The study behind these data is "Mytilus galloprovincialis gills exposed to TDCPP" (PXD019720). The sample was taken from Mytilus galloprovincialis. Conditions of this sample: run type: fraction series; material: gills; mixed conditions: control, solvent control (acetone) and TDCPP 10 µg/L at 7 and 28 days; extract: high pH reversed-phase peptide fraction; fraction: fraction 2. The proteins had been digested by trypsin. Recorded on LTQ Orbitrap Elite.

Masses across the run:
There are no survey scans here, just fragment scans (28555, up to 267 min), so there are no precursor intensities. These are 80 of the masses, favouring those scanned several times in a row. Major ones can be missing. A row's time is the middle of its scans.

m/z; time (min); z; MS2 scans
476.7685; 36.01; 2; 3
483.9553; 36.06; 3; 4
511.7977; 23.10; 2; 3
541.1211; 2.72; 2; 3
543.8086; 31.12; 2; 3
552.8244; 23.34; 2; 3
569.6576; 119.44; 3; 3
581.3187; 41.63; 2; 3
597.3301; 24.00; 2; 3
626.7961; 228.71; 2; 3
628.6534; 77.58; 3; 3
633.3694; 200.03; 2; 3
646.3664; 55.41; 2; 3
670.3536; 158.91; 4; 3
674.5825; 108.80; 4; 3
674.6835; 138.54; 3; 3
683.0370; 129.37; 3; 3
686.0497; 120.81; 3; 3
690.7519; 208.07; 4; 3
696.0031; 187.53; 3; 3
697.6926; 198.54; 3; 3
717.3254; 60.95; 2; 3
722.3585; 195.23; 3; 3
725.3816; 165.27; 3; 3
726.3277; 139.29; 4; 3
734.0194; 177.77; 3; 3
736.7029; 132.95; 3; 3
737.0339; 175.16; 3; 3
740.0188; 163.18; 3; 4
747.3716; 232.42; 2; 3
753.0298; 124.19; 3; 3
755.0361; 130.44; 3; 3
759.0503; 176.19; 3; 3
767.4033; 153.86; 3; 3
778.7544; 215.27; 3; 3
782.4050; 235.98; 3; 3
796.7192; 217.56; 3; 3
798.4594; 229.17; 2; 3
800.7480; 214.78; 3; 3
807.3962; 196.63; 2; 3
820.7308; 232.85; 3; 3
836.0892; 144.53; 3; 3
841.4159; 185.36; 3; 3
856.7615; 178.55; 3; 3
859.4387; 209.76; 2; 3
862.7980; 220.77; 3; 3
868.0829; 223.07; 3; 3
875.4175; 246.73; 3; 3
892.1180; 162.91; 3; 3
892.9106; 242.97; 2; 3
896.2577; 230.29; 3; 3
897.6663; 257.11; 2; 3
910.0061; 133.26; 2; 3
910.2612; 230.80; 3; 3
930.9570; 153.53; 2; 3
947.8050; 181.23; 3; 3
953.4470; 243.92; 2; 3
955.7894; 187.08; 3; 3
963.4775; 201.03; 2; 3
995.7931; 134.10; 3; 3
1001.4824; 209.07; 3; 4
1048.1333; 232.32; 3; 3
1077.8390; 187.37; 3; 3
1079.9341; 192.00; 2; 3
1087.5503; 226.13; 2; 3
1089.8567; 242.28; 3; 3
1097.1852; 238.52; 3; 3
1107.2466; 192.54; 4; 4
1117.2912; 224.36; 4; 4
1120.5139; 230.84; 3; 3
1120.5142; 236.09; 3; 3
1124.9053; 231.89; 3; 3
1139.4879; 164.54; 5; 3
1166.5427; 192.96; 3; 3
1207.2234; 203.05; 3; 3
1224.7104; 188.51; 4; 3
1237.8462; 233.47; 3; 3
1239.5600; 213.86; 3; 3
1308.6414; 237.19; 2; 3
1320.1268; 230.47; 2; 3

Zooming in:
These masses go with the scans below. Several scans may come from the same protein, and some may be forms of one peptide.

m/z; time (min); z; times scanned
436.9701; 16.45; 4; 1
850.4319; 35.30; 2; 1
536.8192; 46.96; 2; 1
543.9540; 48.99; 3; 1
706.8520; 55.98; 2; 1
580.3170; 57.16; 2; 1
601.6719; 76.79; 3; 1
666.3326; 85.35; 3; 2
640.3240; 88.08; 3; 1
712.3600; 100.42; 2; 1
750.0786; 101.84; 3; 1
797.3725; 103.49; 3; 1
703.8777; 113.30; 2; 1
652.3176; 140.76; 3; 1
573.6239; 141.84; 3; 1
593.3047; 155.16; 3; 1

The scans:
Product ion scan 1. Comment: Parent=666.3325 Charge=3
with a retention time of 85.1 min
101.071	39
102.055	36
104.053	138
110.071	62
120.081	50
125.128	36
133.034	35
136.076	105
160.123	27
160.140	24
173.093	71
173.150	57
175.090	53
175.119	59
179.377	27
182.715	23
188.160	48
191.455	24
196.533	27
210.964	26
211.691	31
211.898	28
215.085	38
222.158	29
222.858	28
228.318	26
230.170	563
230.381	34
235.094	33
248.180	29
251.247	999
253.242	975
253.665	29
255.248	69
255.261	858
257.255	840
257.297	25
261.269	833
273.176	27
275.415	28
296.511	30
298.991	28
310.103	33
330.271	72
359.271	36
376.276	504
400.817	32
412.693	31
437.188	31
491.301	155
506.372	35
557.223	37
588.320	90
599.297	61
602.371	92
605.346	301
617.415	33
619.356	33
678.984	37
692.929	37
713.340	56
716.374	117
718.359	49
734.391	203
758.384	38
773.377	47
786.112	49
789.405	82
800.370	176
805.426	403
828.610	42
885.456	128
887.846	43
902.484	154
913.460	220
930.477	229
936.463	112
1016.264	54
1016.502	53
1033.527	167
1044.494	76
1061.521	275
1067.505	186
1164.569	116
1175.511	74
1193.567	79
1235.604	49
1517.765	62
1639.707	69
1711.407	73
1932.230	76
Fragment matches: [(376.276, "y1 +K(+229.16)"), (491.301, "y2 +D"), (605.346, "y3 +N"), (734.391, "y4 +E"), (805.426, "y5 +A"), (936.463, "y6 +M"), (1067.505, "y7 +M"), (930.477, "b6"), (1061.521, "b7 +M"), (716.374, "y4-H2O"), (599.297, "b3-NH3"), (713.340, "b4-NH3"), (800.370, "b5-NH3"), (913.460, "b6-NH3"), (1044.494, "b7-NH3"), (588.320, "a3"), (902.484, "a6"), (1033.527, "a7"), (102.055, "imm(E)"), (104.053, "imm(M)"), (230.170, "whole tag")]
Peptide candidates:
#1 (+229.16)-DRDNSLMMAENDK(+229.16)	99%
Source protein: Rootletin (MGAL_10B030738, A0A8B6DTX0)

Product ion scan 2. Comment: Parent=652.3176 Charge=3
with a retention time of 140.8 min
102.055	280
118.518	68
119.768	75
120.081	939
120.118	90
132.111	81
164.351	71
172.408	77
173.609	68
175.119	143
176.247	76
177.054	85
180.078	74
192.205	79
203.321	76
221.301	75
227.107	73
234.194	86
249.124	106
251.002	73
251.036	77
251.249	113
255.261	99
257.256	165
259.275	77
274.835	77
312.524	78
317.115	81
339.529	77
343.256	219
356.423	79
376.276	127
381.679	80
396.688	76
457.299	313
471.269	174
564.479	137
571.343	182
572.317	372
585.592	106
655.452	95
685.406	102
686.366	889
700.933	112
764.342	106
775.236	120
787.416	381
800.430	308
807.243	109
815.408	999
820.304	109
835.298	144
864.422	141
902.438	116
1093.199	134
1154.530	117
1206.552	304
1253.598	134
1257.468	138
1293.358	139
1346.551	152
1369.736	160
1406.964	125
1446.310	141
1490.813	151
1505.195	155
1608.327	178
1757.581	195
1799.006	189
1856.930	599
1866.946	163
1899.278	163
Fragment matches: [(175.119, "y1 +R"), (864.422, "y7"), (343.256, "b1 +(+229.16)-I"), (457.299, "b2 +N"), (571.343, "b3 +N"), (686.366, "b4 +D"), (815.408, "b5 +E"), (1206.552, "b8 +FED"), (471.269, "y4-CH4SO"), (572.317, "y5-CH4SO"), (685.406, "y6-CH4SO"), (800.430, "y7-CH4SO"), (787.416, "a5"), (102.055, "imm(E)"), (120.081, "imm(F)")]
Peptide candidates:
#1 (+229.16)-INNDEFEDLTNVM(+15.99)R	99%
Source protein: Putative C1q domain containing protein MgC1q8 (MgC1q8, F0V445)

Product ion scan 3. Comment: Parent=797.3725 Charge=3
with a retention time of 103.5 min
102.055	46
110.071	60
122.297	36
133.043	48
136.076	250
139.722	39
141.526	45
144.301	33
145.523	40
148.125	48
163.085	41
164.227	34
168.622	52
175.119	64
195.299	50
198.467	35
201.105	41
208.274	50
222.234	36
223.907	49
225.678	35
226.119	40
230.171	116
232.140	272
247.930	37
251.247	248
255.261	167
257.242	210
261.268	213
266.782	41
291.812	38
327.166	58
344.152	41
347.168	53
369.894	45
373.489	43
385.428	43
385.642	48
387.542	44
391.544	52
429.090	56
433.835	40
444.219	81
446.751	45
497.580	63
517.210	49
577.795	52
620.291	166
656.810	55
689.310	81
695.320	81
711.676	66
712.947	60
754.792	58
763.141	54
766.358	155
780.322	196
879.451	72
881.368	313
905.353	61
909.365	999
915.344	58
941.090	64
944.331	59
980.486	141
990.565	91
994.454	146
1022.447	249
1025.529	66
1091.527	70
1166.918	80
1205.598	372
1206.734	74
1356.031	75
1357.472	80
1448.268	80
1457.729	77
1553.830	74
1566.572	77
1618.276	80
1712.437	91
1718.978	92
Fragment matches: [(175.119, "y1 +R"), (232.140, "y2 +G"), (347.168, "y3 +N(+0.98)"), (444.219, "y4 +P"), (695.320, "y6 +HN"), (766.358, "y7 +A"), (879.451, "y8 +I"), (980.486, "y9 +T"), (1205.598, "y11 +PQ"), (620.291, "b4"), (780.322, "b5 +C(+57.02)"), (909.365, "b6 +E"), (1022.447, "b7 +I"), (1091.527, "y10-NH3"), (881.368, "a6"), (994.454, "a7"), (226.119, "int PQ"), (327.166, "int PQT"), (102.055, "imm(E)"), (110.071, "imm(H)"), (133.043, "imm(C(cam))"), (136.076, "imm(Y)"), (230.171, "whole tag")]
Peptide candidates:
#1 (+229.16)-DMGSC(+57.02)EIYPQTIAHNPN(+0.98)GR	98%
Source protein: Beta'-coat protein (MGAL_10B047961, A0A8B6CNW7)

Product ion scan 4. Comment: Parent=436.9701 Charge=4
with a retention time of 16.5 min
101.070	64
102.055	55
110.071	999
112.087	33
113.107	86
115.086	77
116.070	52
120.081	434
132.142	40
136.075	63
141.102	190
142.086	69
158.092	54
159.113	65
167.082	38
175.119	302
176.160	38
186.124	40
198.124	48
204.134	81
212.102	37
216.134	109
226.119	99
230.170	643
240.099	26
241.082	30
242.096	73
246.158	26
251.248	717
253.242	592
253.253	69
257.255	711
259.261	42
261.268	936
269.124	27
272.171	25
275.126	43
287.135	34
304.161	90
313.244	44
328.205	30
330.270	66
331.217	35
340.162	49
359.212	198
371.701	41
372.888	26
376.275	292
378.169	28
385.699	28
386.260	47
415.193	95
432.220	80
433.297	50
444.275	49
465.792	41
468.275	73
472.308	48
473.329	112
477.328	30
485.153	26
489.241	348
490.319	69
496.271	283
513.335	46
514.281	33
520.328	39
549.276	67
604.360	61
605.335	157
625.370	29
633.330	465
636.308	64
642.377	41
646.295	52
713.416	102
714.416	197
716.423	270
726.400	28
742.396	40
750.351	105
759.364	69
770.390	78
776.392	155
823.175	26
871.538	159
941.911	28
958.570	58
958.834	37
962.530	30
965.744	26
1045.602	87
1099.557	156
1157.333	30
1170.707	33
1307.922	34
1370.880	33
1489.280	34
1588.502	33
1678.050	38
Fragment matches: [(175.119, "y1 +R"), (304.161, "y2 +E"), (432.220, "y3 +Q"), (489.241, "y4 +G"), (636.308, "y5 +F"), (750.351, "y6 +N"), (359.212, "b1 +(+229.16)-E"), (496.271, "b2 +H"), (633.330, "b3 +H"), (770.390, "b4 +H"), (385.699, "b4^2+"), (158.092, "y1-NH3"), (287.135, "y2-NH3"), (415.193, "y3-NH3"), (331.217, "a1"), (468.275, "a2"), (605.335, "a3"), (742.396, "a4"), (340.162, "int PQN"), (101.070, "imm(Q)"), (102.055, "imm(E)"), (110.071, "imm(H)"), (112.087, "imm(R-NH3)"), (120.081, "imm(F)"), (230.170, "whole tag")]
Peptide candidates:
#1 (+229.16)-EHHHPQNFGQER	90%
Source protein: Uncharacterized protein (MGAL_10B003754, A0A8B6D6S3)

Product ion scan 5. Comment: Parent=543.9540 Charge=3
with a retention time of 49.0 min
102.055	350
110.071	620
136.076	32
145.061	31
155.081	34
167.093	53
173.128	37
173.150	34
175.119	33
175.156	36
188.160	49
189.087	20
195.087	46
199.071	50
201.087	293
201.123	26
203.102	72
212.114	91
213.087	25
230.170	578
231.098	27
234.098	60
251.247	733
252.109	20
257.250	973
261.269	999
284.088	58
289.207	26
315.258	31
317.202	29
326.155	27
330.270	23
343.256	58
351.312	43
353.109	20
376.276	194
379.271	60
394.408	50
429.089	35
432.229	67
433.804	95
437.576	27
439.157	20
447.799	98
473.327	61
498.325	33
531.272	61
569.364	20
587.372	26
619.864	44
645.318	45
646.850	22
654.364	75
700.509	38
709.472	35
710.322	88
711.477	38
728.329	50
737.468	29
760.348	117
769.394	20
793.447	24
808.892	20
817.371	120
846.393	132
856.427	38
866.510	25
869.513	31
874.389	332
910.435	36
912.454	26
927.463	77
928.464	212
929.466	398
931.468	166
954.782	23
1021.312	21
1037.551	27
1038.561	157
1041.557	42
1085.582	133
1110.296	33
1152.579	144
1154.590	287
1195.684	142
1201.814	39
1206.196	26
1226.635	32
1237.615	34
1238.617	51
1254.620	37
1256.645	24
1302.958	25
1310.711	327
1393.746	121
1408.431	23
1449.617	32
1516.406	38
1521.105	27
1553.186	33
Fragment matches: [(343.256, "b1 +(+229.16)-L"), (700.509, "b2 +K(+229.16)"), (379.271, "b3^2+ +G"), (447.799, "b4^2+ +H"), (1195.684, "b7 +EGD"), (1310.711, "b8 +D"), (201.087, "y2-H2O"), (646.850, "b8-H2O^2+"), (1393.746, "b9-H2O"), (315.258, "a1"), (102.055, "imm(E)"), (110.071, "imm(H)"), (230.170, "whole tag")]
Peptide candidates:
#1 (+229.16)-LK(+229.16)GHEGDDTEA	95%
Source protein: Beta-arrestin (MGAL_10B065519, A0A8B6FQW2)

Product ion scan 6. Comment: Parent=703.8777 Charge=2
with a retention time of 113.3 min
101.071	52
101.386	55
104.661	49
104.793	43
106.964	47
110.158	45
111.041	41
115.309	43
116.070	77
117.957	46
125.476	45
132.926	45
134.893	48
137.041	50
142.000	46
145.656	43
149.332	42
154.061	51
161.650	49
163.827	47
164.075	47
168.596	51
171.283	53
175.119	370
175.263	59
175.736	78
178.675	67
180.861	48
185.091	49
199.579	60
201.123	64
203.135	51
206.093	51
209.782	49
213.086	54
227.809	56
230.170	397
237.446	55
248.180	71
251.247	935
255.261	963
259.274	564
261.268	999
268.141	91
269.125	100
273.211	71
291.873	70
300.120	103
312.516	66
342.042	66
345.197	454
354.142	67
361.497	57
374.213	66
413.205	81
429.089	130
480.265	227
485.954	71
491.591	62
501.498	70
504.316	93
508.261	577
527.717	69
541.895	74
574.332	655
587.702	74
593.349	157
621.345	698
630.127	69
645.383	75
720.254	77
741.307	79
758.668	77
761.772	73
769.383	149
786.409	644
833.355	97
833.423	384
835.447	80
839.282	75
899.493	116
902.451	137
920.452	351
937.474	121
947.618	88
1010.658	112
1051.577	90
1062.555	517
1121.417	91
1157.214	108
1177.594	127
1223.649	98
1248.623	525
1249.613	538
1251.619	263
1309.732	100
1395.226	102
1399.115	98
Fragment matches: [(175.119, "y1 +R"), (374.213, "y3 +AQ"), (574.332, "y5 +SL"), (786.409, "y7 +PD"), (899.493, "y8 +I"), (1062.555, "y9 +Y"), (345.197, "b1 +(+229.16)-D"), (508.261, "b2 +Y"), (621.345, "b3 +I"), (833.423, "b5 +PD"), (920.452, "b6 +S"), (769.383, "y7-NH3"), (902.451, "b6-H2O"), (480.265, "a2"), (593.349, "a3"), (300.120, "int PDS"), (413.205, "int IPDS"), (101.071, "imm(Q)"), (230.170, "whole tag")]
Peptide candidates:
#1 (+229.16)-DYIPDSLAQR	99%
Source protein: WW domain-containing oxidoreductase (MGAL_10B022414, A0A8B6EIP0)

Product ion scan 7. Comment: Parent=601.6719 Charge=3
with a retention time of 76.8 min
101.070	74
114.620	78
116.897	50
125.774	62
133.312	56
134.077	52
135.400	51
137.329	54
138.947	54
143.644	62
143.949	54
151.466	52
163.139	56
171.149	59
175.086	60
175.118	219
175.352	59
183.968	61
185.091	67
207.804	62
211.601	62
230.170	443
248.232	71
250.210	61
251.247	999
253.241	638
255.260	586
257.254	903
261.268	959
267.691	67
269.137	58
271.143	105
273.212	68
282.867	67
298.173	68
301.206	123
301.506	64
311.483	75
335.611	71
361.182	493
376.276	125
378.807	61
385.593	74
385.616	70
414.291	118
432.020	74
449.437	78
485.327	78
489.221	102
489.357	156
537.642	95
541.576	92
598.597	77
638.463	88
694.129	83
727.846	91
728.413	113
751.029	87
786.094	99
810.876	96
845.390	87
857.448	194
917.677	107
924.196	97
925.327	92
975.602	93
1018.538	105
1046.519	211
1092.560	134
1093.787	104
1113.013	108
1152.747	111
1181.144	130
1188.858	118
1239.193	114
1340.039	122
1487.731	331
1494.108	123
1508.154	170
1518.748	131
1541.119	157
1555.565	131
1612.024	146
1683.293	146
Fragment matches: [(175.118, "y1 +R"), (361.182, "y3 +GE"), (301.206, "b1 +(+229.16)-A"), (414.291, "b2 +I"), (485.327, "b3 +A"), (728.413, "b5 +DQ"), (857.448, "b6 +E"), (273.212, "a1"), (101.070, "imm(Q)"), (230.170, "whole tag")]
Peptide candidates:
#1 (+229.16)-AIADQEIK(+229.16)DGER	90%
Source protein: Beta'-coat protein (MGAL_10B047961, A0A8B6CNW7)

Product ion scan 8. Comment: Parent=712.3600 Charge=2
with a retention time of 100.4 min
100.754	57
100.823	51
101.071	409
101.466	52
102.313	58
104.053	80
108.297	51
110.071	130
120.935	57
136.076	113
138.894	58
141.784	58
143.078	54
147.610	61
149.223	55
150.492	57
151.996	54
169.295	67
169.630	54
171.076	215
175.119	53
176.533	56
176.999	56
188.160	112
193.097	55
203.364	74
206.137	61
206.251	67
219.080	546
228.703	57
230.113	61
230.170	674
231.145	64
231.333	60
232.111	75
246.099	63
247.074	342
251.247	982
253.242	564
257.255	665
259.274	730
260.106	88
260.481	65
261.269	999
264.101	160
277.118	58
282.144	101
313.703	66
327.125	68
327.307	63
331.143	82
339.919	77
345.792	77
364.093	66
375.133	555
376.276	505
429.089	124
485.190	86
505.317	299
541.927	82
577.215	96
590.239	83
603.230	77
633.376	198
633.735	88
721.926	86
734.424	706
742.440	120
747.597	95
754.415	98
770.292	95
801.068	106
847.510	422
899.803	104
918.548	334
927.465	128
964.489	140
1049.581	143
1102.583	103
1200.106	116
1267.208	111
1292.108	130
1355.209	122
Fragment matches: [(376.276, "y1 +K(+229.16)"), (505.317, "y2 +E"), (633.376, "y3 +Q"), (734.424, "y4 +T"), (847.510, "y5 +I"), (918.548, "y6 +A"), (1049.581, "y7 +M"), (247.074, "b2 +DM"), (375.133, "b3 +Q"), (577.215, "b5 +MA"), (219.080, "a2"), (331.143, "int QMA"), (101.071, "imm(Q)"), (104.053, "imm(M)"), (230.170, "whole tag")]
Peptide candidates:
#1 DMQMAITQEK(+229.16)	99%
Source protein: Rootletin (MGAL_10B030738, A0A8B6DTX0)

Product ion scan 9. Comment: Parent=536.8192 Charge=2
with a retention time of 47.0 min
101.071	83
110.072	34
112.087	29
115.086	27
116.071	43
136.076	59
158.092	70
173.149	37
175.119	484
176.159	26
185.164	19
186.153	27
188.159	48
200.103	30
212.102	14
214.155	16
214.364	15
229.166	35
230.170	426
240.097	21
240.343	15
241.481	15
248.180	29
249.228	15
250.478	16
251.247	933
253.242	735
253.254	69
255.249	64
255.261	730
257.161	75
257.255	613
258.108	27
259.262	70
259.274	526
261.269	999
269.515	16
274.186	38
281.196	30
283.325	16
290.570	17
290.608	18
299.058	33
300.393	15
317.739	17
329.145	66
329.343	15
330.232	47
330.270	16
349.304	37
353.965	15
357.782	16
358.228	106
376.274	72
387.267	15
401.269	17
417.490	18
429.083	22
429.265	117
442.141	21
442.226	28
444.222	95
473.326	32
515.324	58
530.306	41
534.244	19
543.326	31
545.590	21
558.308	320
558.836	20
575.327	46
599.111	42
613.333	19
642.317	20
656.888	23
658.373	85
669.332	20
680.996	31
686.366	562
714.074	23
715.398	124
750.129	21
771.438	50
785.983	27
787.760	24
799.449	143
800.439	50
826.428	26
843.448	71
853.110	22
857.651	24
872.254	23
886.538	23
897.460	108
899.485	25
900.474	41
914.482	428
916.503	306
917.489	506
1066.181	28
Fragment matches: [(175.119, "y1 +R"), (274.186, "y2 +V"), (387.267, "y3 +I"), (515.324, "y4 +Q"), (358.228, "b1 +(+229.16)-Q"), (429.265, "b2 +A"), (558.308, "b3 +E"), (686.366, "b4 +Q"), (799.449, "b5 +I"), (158.092, "y1-NH3"), (257.161, "y2-NH3"), (669.332, "b4-NH3"), (330.232, "a1"), (401.269, "a2"), (530.306, "a3"), (658.373, "a4"), (329.145, "int AEQ"), (442.226, "int AEQI"), (101.071, "imm(Q)"), (112.087, "imm(R-NH3)"), (230.170, "whole tag")]
Peptide candidates:
#1 (+229.16)-QAEQIVR	98%
Source protein: MYCBP-associated protein (MGAL_10B006969, A0A8B6BIY8)

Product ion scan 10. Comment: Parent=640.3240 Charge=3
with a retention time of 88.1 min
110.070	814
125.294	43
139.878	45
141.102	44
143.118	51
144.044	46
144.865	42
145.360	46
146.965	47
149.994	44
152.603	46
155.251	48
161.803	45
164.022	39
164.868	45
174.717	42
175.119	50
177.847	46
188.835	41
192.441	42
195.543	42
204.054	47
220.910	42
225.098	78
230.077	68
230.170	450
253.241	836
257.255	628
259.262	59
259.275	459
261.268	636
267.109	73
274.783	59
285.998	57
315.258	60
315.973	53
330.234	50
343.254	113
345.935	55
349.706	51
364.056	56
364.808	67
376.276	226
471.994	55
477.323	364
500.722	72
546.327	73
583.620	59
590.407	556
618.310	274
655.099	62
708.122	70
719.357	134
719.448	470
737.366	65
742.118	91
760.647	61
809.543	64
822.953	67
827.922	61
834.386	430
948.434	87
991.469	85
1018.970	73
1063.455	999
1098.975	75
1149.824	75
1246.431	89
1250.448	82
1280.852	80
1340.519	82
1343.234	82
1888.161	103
Fragment matches: [(376.276, "y1 +K(+229.16)"), (477.323, "y2 +T"), (590.407, "y3 +L"), (719.448, "y4 +E"), (343.254, "b1 +(+229.16)-L"), (618.310, "b3 +C(+57.02)D"), (719.357, "b4 +T"), (834.386, "b5 +N(+0.98)"), (948.434, "b6 +N"), (1063.455, "b7 +D"), (315.258, "a1"), (230.077, "int N(+0.98)N"), (267.109, "int HE"), (110.070, "imm(H)"), (230.170, "whole tag")]
Peptide candidates:
#1 (+229.16)-LC(+57.02)DTN(+0.98)NDHELTK(+229.16)	90%
#2 (+229.16)-LC(+57.02)DTNN(+0.98)DHELTK(+229.16)	5%
Localization is not certain.
Source protein: Fibrinogen C-terminal domain-containing protein (MGAL_10B072322, A0A8B6CPQ5)

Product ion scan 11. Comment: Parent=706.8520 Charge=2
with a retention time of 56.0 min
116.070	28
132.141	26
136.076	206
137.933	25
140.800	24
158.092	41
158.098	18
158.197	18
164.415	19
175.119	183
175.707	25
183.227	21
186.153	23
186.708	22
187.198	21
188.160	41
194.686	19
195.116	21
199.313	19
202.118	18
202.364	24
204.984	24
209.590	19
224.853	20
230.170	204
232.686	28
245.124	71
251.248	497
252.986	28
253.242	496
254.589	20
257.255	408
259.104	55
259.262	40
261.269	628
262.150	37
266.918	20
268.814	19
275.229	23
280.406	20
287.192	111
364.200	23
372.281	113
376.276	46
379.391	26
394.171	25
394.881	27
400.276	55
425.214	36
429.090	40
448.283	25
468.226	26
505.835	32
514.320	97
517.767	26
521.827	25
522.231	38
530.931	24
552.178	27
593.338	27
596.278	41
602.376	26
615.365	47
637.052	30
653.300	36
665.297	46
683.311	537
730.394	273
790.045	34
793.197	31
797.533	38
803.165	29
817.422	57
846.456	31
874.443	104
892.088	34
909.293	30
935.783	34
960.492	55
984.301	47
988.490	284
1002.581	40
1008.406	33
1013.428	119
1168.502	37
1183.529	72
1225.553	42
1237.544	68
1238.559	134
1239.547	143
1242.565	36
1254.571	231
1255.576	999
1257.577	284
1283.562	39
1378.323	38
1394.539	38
Fragment matches: [(175.119, "y1 +R"), (262.150, "y2 +S"), (425.214, "y3 +Y"), (596.278, "y5 +GN"), (683.311, "y6 +S"), (1013.428, "y9 +NTD"), (287.192, "b1 +(+229.16)-G"), (400.276, "b2 +L"), (514.320, "b3 +N"), (615.365, "b4 +T"), (730.394, "b5 +D"), (817.422, "b6 +S"), (874.443, "b7 +G"), (988.490, "b8 +N"), (158.092, "y1-NH3"), (245.124, "y2-NH3"), (522.231, "y4-NH3"), (665.297, "y6-H2O"), (372.281, "a2"), (846.456, "a7"), (960.492, "a8"), (259.104, "int SGN"), (136.076, "imm(Y)"), (230.170, "whole tag")]
Peptide candidates:
#1 (+229.16)-GLNTDSGNYSR	99%
Source protein: Xaa-Pro dipeptidase (MGAL_10B024948, A0A8B6H1I8)

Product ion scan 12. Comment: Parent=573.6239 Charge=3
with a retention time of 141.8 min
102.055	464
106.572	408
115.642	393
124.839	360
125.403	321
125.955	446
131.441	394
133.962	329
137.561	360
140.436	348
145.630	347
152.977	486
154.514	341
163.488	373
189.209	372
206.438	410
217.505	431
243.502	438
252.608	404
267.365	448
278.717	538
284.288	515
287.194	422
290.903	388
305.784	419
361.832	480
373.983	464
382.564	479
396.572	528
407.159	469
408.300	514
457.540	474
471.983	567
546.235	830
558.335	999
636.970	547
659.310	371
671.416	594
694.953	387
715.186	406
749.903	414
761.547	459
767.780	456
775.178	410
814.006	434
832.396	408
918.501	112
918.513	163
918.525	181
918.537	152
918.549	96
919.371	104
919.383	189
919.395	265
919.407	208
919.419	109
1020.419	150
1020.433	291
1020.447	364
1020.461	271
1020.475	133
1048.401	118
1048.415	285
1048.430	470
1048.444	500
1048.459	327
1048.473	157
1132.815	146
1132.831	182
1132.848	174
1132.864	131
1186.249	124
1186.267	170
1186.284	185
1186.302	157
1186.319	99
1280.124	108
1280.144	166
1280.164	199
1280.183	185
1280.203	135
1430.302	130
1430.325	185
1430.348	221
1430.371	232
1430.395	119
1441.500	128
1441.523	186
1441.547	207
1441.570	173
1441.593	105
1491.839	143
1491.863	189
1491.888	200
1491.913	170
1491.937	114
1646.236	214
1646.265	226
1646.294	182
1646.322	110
Fragment matches: [(558.335, "y5"), (671.416, "y6 +L"), (546.235, "b4"), (659.310, "b5 +L"), (919.407, "b7 +ME"), (1048.444, "b8 +E"), (1020.447, "a8"), (102.055, "imm(E)")]
Peptide candidates:
#1 MREELMEELAALQR	60%
#2 other	40%
Source protein: Rootletin (MGAL_10B030738, A0A8B6DTX0), if the peptide is right

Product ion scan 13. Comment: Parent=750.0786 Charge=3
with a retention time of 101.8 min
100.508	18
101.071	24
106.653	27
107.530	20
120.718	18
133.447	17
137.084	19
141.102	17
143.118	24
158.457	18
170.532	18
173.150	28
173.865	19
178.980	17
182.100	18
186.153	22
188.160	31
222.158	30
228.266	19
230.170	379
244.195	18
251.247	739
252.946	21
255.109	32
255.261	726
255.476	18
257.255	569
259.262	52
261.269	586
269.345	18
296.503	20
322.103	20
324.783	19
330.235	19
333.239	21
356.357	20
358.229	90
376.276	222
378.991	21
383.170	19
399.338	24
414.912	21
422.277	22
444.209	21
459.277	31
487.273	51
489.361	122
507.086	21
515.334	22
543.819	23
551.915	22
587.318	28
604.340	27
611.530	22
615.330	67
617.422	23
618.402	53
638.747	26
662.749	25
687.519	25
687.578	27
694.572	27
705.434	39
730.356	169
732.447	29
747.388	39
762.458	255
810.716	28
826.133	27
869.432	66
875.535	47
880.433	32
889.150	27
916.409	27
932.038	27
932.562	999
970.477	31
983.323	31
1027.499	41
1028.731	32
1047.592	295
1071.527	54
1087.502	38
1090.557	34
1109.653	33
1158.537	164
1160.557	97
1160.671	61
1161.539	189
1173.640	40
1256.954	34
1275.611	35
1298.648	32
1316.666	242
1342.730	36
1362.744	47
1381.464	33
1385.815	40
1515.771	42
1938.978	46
Fragment matches: [(376.276, "y1 +K(+229.16)"), (489.361, "y2 +L"), (618.402, "y3 +E"), (705.434, "y4 +S"), (762.458, "y5 +G"), (875.535, "y6 +L"), (932.562, "y7 +G"), (1047.592, "y8 +N(+0.98)"), (1160.671, "y9 +I"), (358.229, "b1 +(+229.16)-Q"), (487.273, "b2 +E"), (615.330, "b3 +Q"), (730.356, "b4 +D"), (1316.666, "b9"), (880.433, "b14^2+"), (869.432, "b5-NH3"), (970.477, "b6-NH3"), (1071.527, "b7-NH3"), (1298.648, "b9-H2O"), (330.235, "a1"), (459.277, "a2"), (101.071, "imm(Q)"), (230.170, "whole tag")]
Peptide candidates:
#1 (+229.16)-QEQDRTTIN(+0.98)GLGSELK(+229.16)	99%
Source protein: Rootletin (MGAL_10B030738, A0A8B6DTX0)

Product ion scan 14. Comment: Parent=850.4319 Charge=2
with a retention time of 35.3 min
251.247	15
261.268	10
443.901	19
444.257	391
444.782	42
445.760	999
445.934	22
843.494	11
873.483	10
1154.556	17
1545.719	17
Fragment matches: [(1154.556, "y11")]
Peptide candidates:
#1 (+229.16)-GSATPGAAQPESQNR	60%
#2 other	40%
Source protein: MYCBP-associated protein (MGAL_10B006969, A0A8B6BIY8), if the peptide is right

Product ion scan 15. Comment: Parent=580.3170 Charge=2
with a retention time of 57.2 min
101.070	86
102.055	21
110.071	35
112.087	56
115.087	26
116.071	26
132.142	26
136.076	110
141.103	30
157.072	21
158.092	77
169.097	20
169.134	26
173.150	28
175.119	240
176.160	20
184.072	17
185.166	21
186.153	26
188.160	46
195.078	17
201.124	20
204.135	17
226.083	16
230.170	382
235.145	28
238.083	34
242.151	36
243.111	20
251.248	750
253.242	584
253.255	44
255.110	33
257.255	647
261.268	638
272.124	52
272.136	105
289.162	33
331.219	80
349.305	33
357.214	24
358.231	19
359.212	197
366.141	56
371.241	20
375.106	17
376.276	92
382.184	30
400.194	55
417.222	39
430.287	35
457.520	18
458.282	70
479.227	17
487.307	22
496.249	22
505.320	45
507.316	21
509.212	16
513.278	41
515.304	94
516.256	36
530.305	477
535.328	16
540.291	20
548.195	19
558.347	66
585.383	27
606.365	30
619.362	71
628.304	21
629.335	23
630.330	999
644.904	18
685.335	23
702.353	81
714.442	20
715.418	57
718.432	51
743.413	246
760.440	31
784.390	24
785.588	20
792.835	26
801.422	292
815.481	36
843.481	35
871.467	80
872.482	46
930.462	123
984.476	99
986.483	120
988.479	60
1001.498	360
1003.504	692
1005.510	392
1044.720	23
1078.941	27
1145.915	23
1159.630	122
Fragment matches: [(175.119, "y1 +R"), (289.162, "y2 +N"), (417.222, "y3 +Q"), (530.305, "y4 +L"), (702.353, "y6 +GD"), (801.422, "y7 +V"), (359.212, "b1 +(+229.16)-E"), (458.282, "b2 +V"), (515.304, "b3 +G"), (630.330, "b4 +D"), (743.413, "b5 +L"), (871.467, "b6 +Q"), (158.092, "y1-NH3"), (272.136, "y2-NH3"), (400.194, "y3-NH3"), (513.278, "y4-NH3"), (628.304, "y5-NH3"), (784.390, "y7-NH3"), (331.219, "a1"), (430.287, "a2"), (487.307, "a3"), (715.418, "a5"), (843.481, "a6"), (1159.630, "precursor"), (272.124, "int VGD"), (101.070, "imm(Q)"), (102.055, "imm(E)"), (112.087, "imm(R-NH3)"), (230.170, "whole tag")]
Peptide candidates:
#1 (+229.16)-EVGDLQNR	99%
Source protein: Rootletin (MGAL_10B030738, A0A8B6DTX0)

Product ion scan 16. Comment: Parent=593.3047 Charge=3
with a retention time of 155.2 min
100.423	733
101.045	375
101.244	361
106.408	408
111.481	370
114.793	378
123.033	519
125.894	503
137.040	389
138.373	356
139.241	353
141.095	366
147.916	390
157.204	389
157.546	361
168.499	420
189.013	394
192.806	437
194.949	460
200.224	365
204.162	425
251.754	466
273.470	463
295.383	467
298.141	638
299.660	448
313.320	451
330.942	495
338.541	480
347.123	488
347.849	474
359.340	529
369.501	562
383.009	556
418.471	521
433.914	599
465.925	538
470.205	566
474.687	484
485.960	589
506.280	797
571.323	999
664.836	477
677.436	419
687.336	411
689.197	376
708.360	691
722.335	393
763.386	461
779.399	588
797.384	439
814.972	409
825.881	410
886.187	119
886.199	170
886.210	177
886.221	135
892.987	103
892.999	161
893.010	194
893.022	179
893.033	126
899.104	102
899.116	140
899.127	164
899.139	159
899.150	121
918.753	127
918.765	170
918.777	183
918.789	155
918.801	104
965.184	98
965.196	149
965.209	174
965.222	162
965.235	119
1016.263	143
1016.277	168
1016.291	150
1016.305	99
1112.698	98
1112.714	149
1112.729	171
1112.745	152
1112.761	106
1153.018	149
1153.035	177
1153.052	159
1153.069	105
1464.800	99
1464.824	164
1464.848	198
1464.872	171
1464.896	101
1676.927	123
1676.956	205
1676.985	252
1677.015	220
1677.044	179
Fragment matches: [(571.323, "y5"), (506.280, "b2 +(+229.16)-FE"), (708.360, "b4 +MA"), (779.399, "b5 +A")]
Peptide candidates:
#1 (+229.16)-FEMAAVDVDPEAVR	90%
Source protein: Rootletin (MGAL_10B030738, A0A8B6DTX0)

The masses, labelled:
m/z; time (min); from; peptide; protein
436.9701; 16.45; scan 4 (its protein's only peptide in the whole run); (+229.16)-EHHHPQNFGQER; Uncharacterized protein (A0A8B6D6S3) (rests on one peptide)
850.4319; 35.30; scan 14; (+229.16)-GSATPGAAQPESQNR (uncertain); MYCBP-associated protein (A0A8B6BIY8), if the peptide is right
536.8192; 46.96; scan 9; (+229.16)-QAEQIVR; MYCBP-associated protein (A0A8B6BIY8)
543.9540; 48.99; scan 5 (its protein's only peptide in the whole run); (+229.16)-LK(+229.16)GHEGDDTEA; Beta-arrestin (A0A8B6FQW2) (rests on one peptide)
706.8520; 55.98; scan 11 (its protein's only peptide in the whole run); (+229.16)-GLNTDSGNYSR; Xaa-Pro dipeptidase (A0A8B6H1I8) (rests on one peptide)
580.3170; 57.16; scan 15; (+229.16)-EVGDLQNR; Rootletin (A0A8B6DTX0)
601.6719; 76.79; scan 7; (+229.16)-AIADQEIK(+229.16)DGER; Beta'-coat protein (A0A8B6CNW7)
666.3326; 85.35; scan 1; (+229.16)-DRDNSLMMAENDK(+229.16); Rootletin (A0A8B6DTX0)
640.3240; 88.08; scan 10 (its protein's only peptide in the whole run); (+229.16)-LC(+57.02)DTN(+0.98)NDHELTK(+229.16) (site uncertain); Fibrinogen C-terminal domain-containing protein (A0A8B6CPQ5) (rests on one peptide)
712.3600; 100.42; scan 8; DMQMAITQEK(+229.16); Rootletin (A0A8B6DTX0)
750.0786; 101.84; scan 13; (+229.16)-QEQDRTTIN(+0.98)GLGSELK(+229.16); Rootletin (A0A8B6DTX0)
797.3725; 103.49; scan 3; (+229.16)-DMGSC(+57.02)EIYPQTIAHNPN(+0.98)GR; Beta'-coat protein (A0A8B6CNW7)
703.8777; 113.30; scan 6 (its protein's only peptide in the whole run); (+229.16)-DYIPDSLAQR; WW domain-containing oxidoreductase (A0A8B6EIP0) (rests on one peptide)
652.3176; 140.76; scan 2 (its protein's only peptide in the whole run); (+229.16)-INNDEFEDLTNVM(+15.99)R; MgC1q8 (rests on one peptide)
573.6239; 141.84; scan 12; MREELMEELAALQR (uncertain); Rootletin (A0A8B6DTX0), if the peptide is right
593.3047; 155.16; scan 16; (+229.16)-FEMAAVDVDPEAVR; Rootletin (A0A8B6DTX0)

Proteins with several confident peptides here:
- Scans 1, 8, 13, 15 and 16: 5 peptides of Rootletin (MGAL_10B030738, A0A8B6DTX0). These scans cover residues 1018-1027, 1087-1099, 1142-1157, 1341-1348 and 1555-1568 of its 1630 residues. Scan 12 may belong here too.
- Scans 3 and 7: 2 peptides of Beta'-coat protein (MGAL_10B047961, A0A8B6CNW7). These scans cover residues 329-340 and 347-365 of its 1488 residues.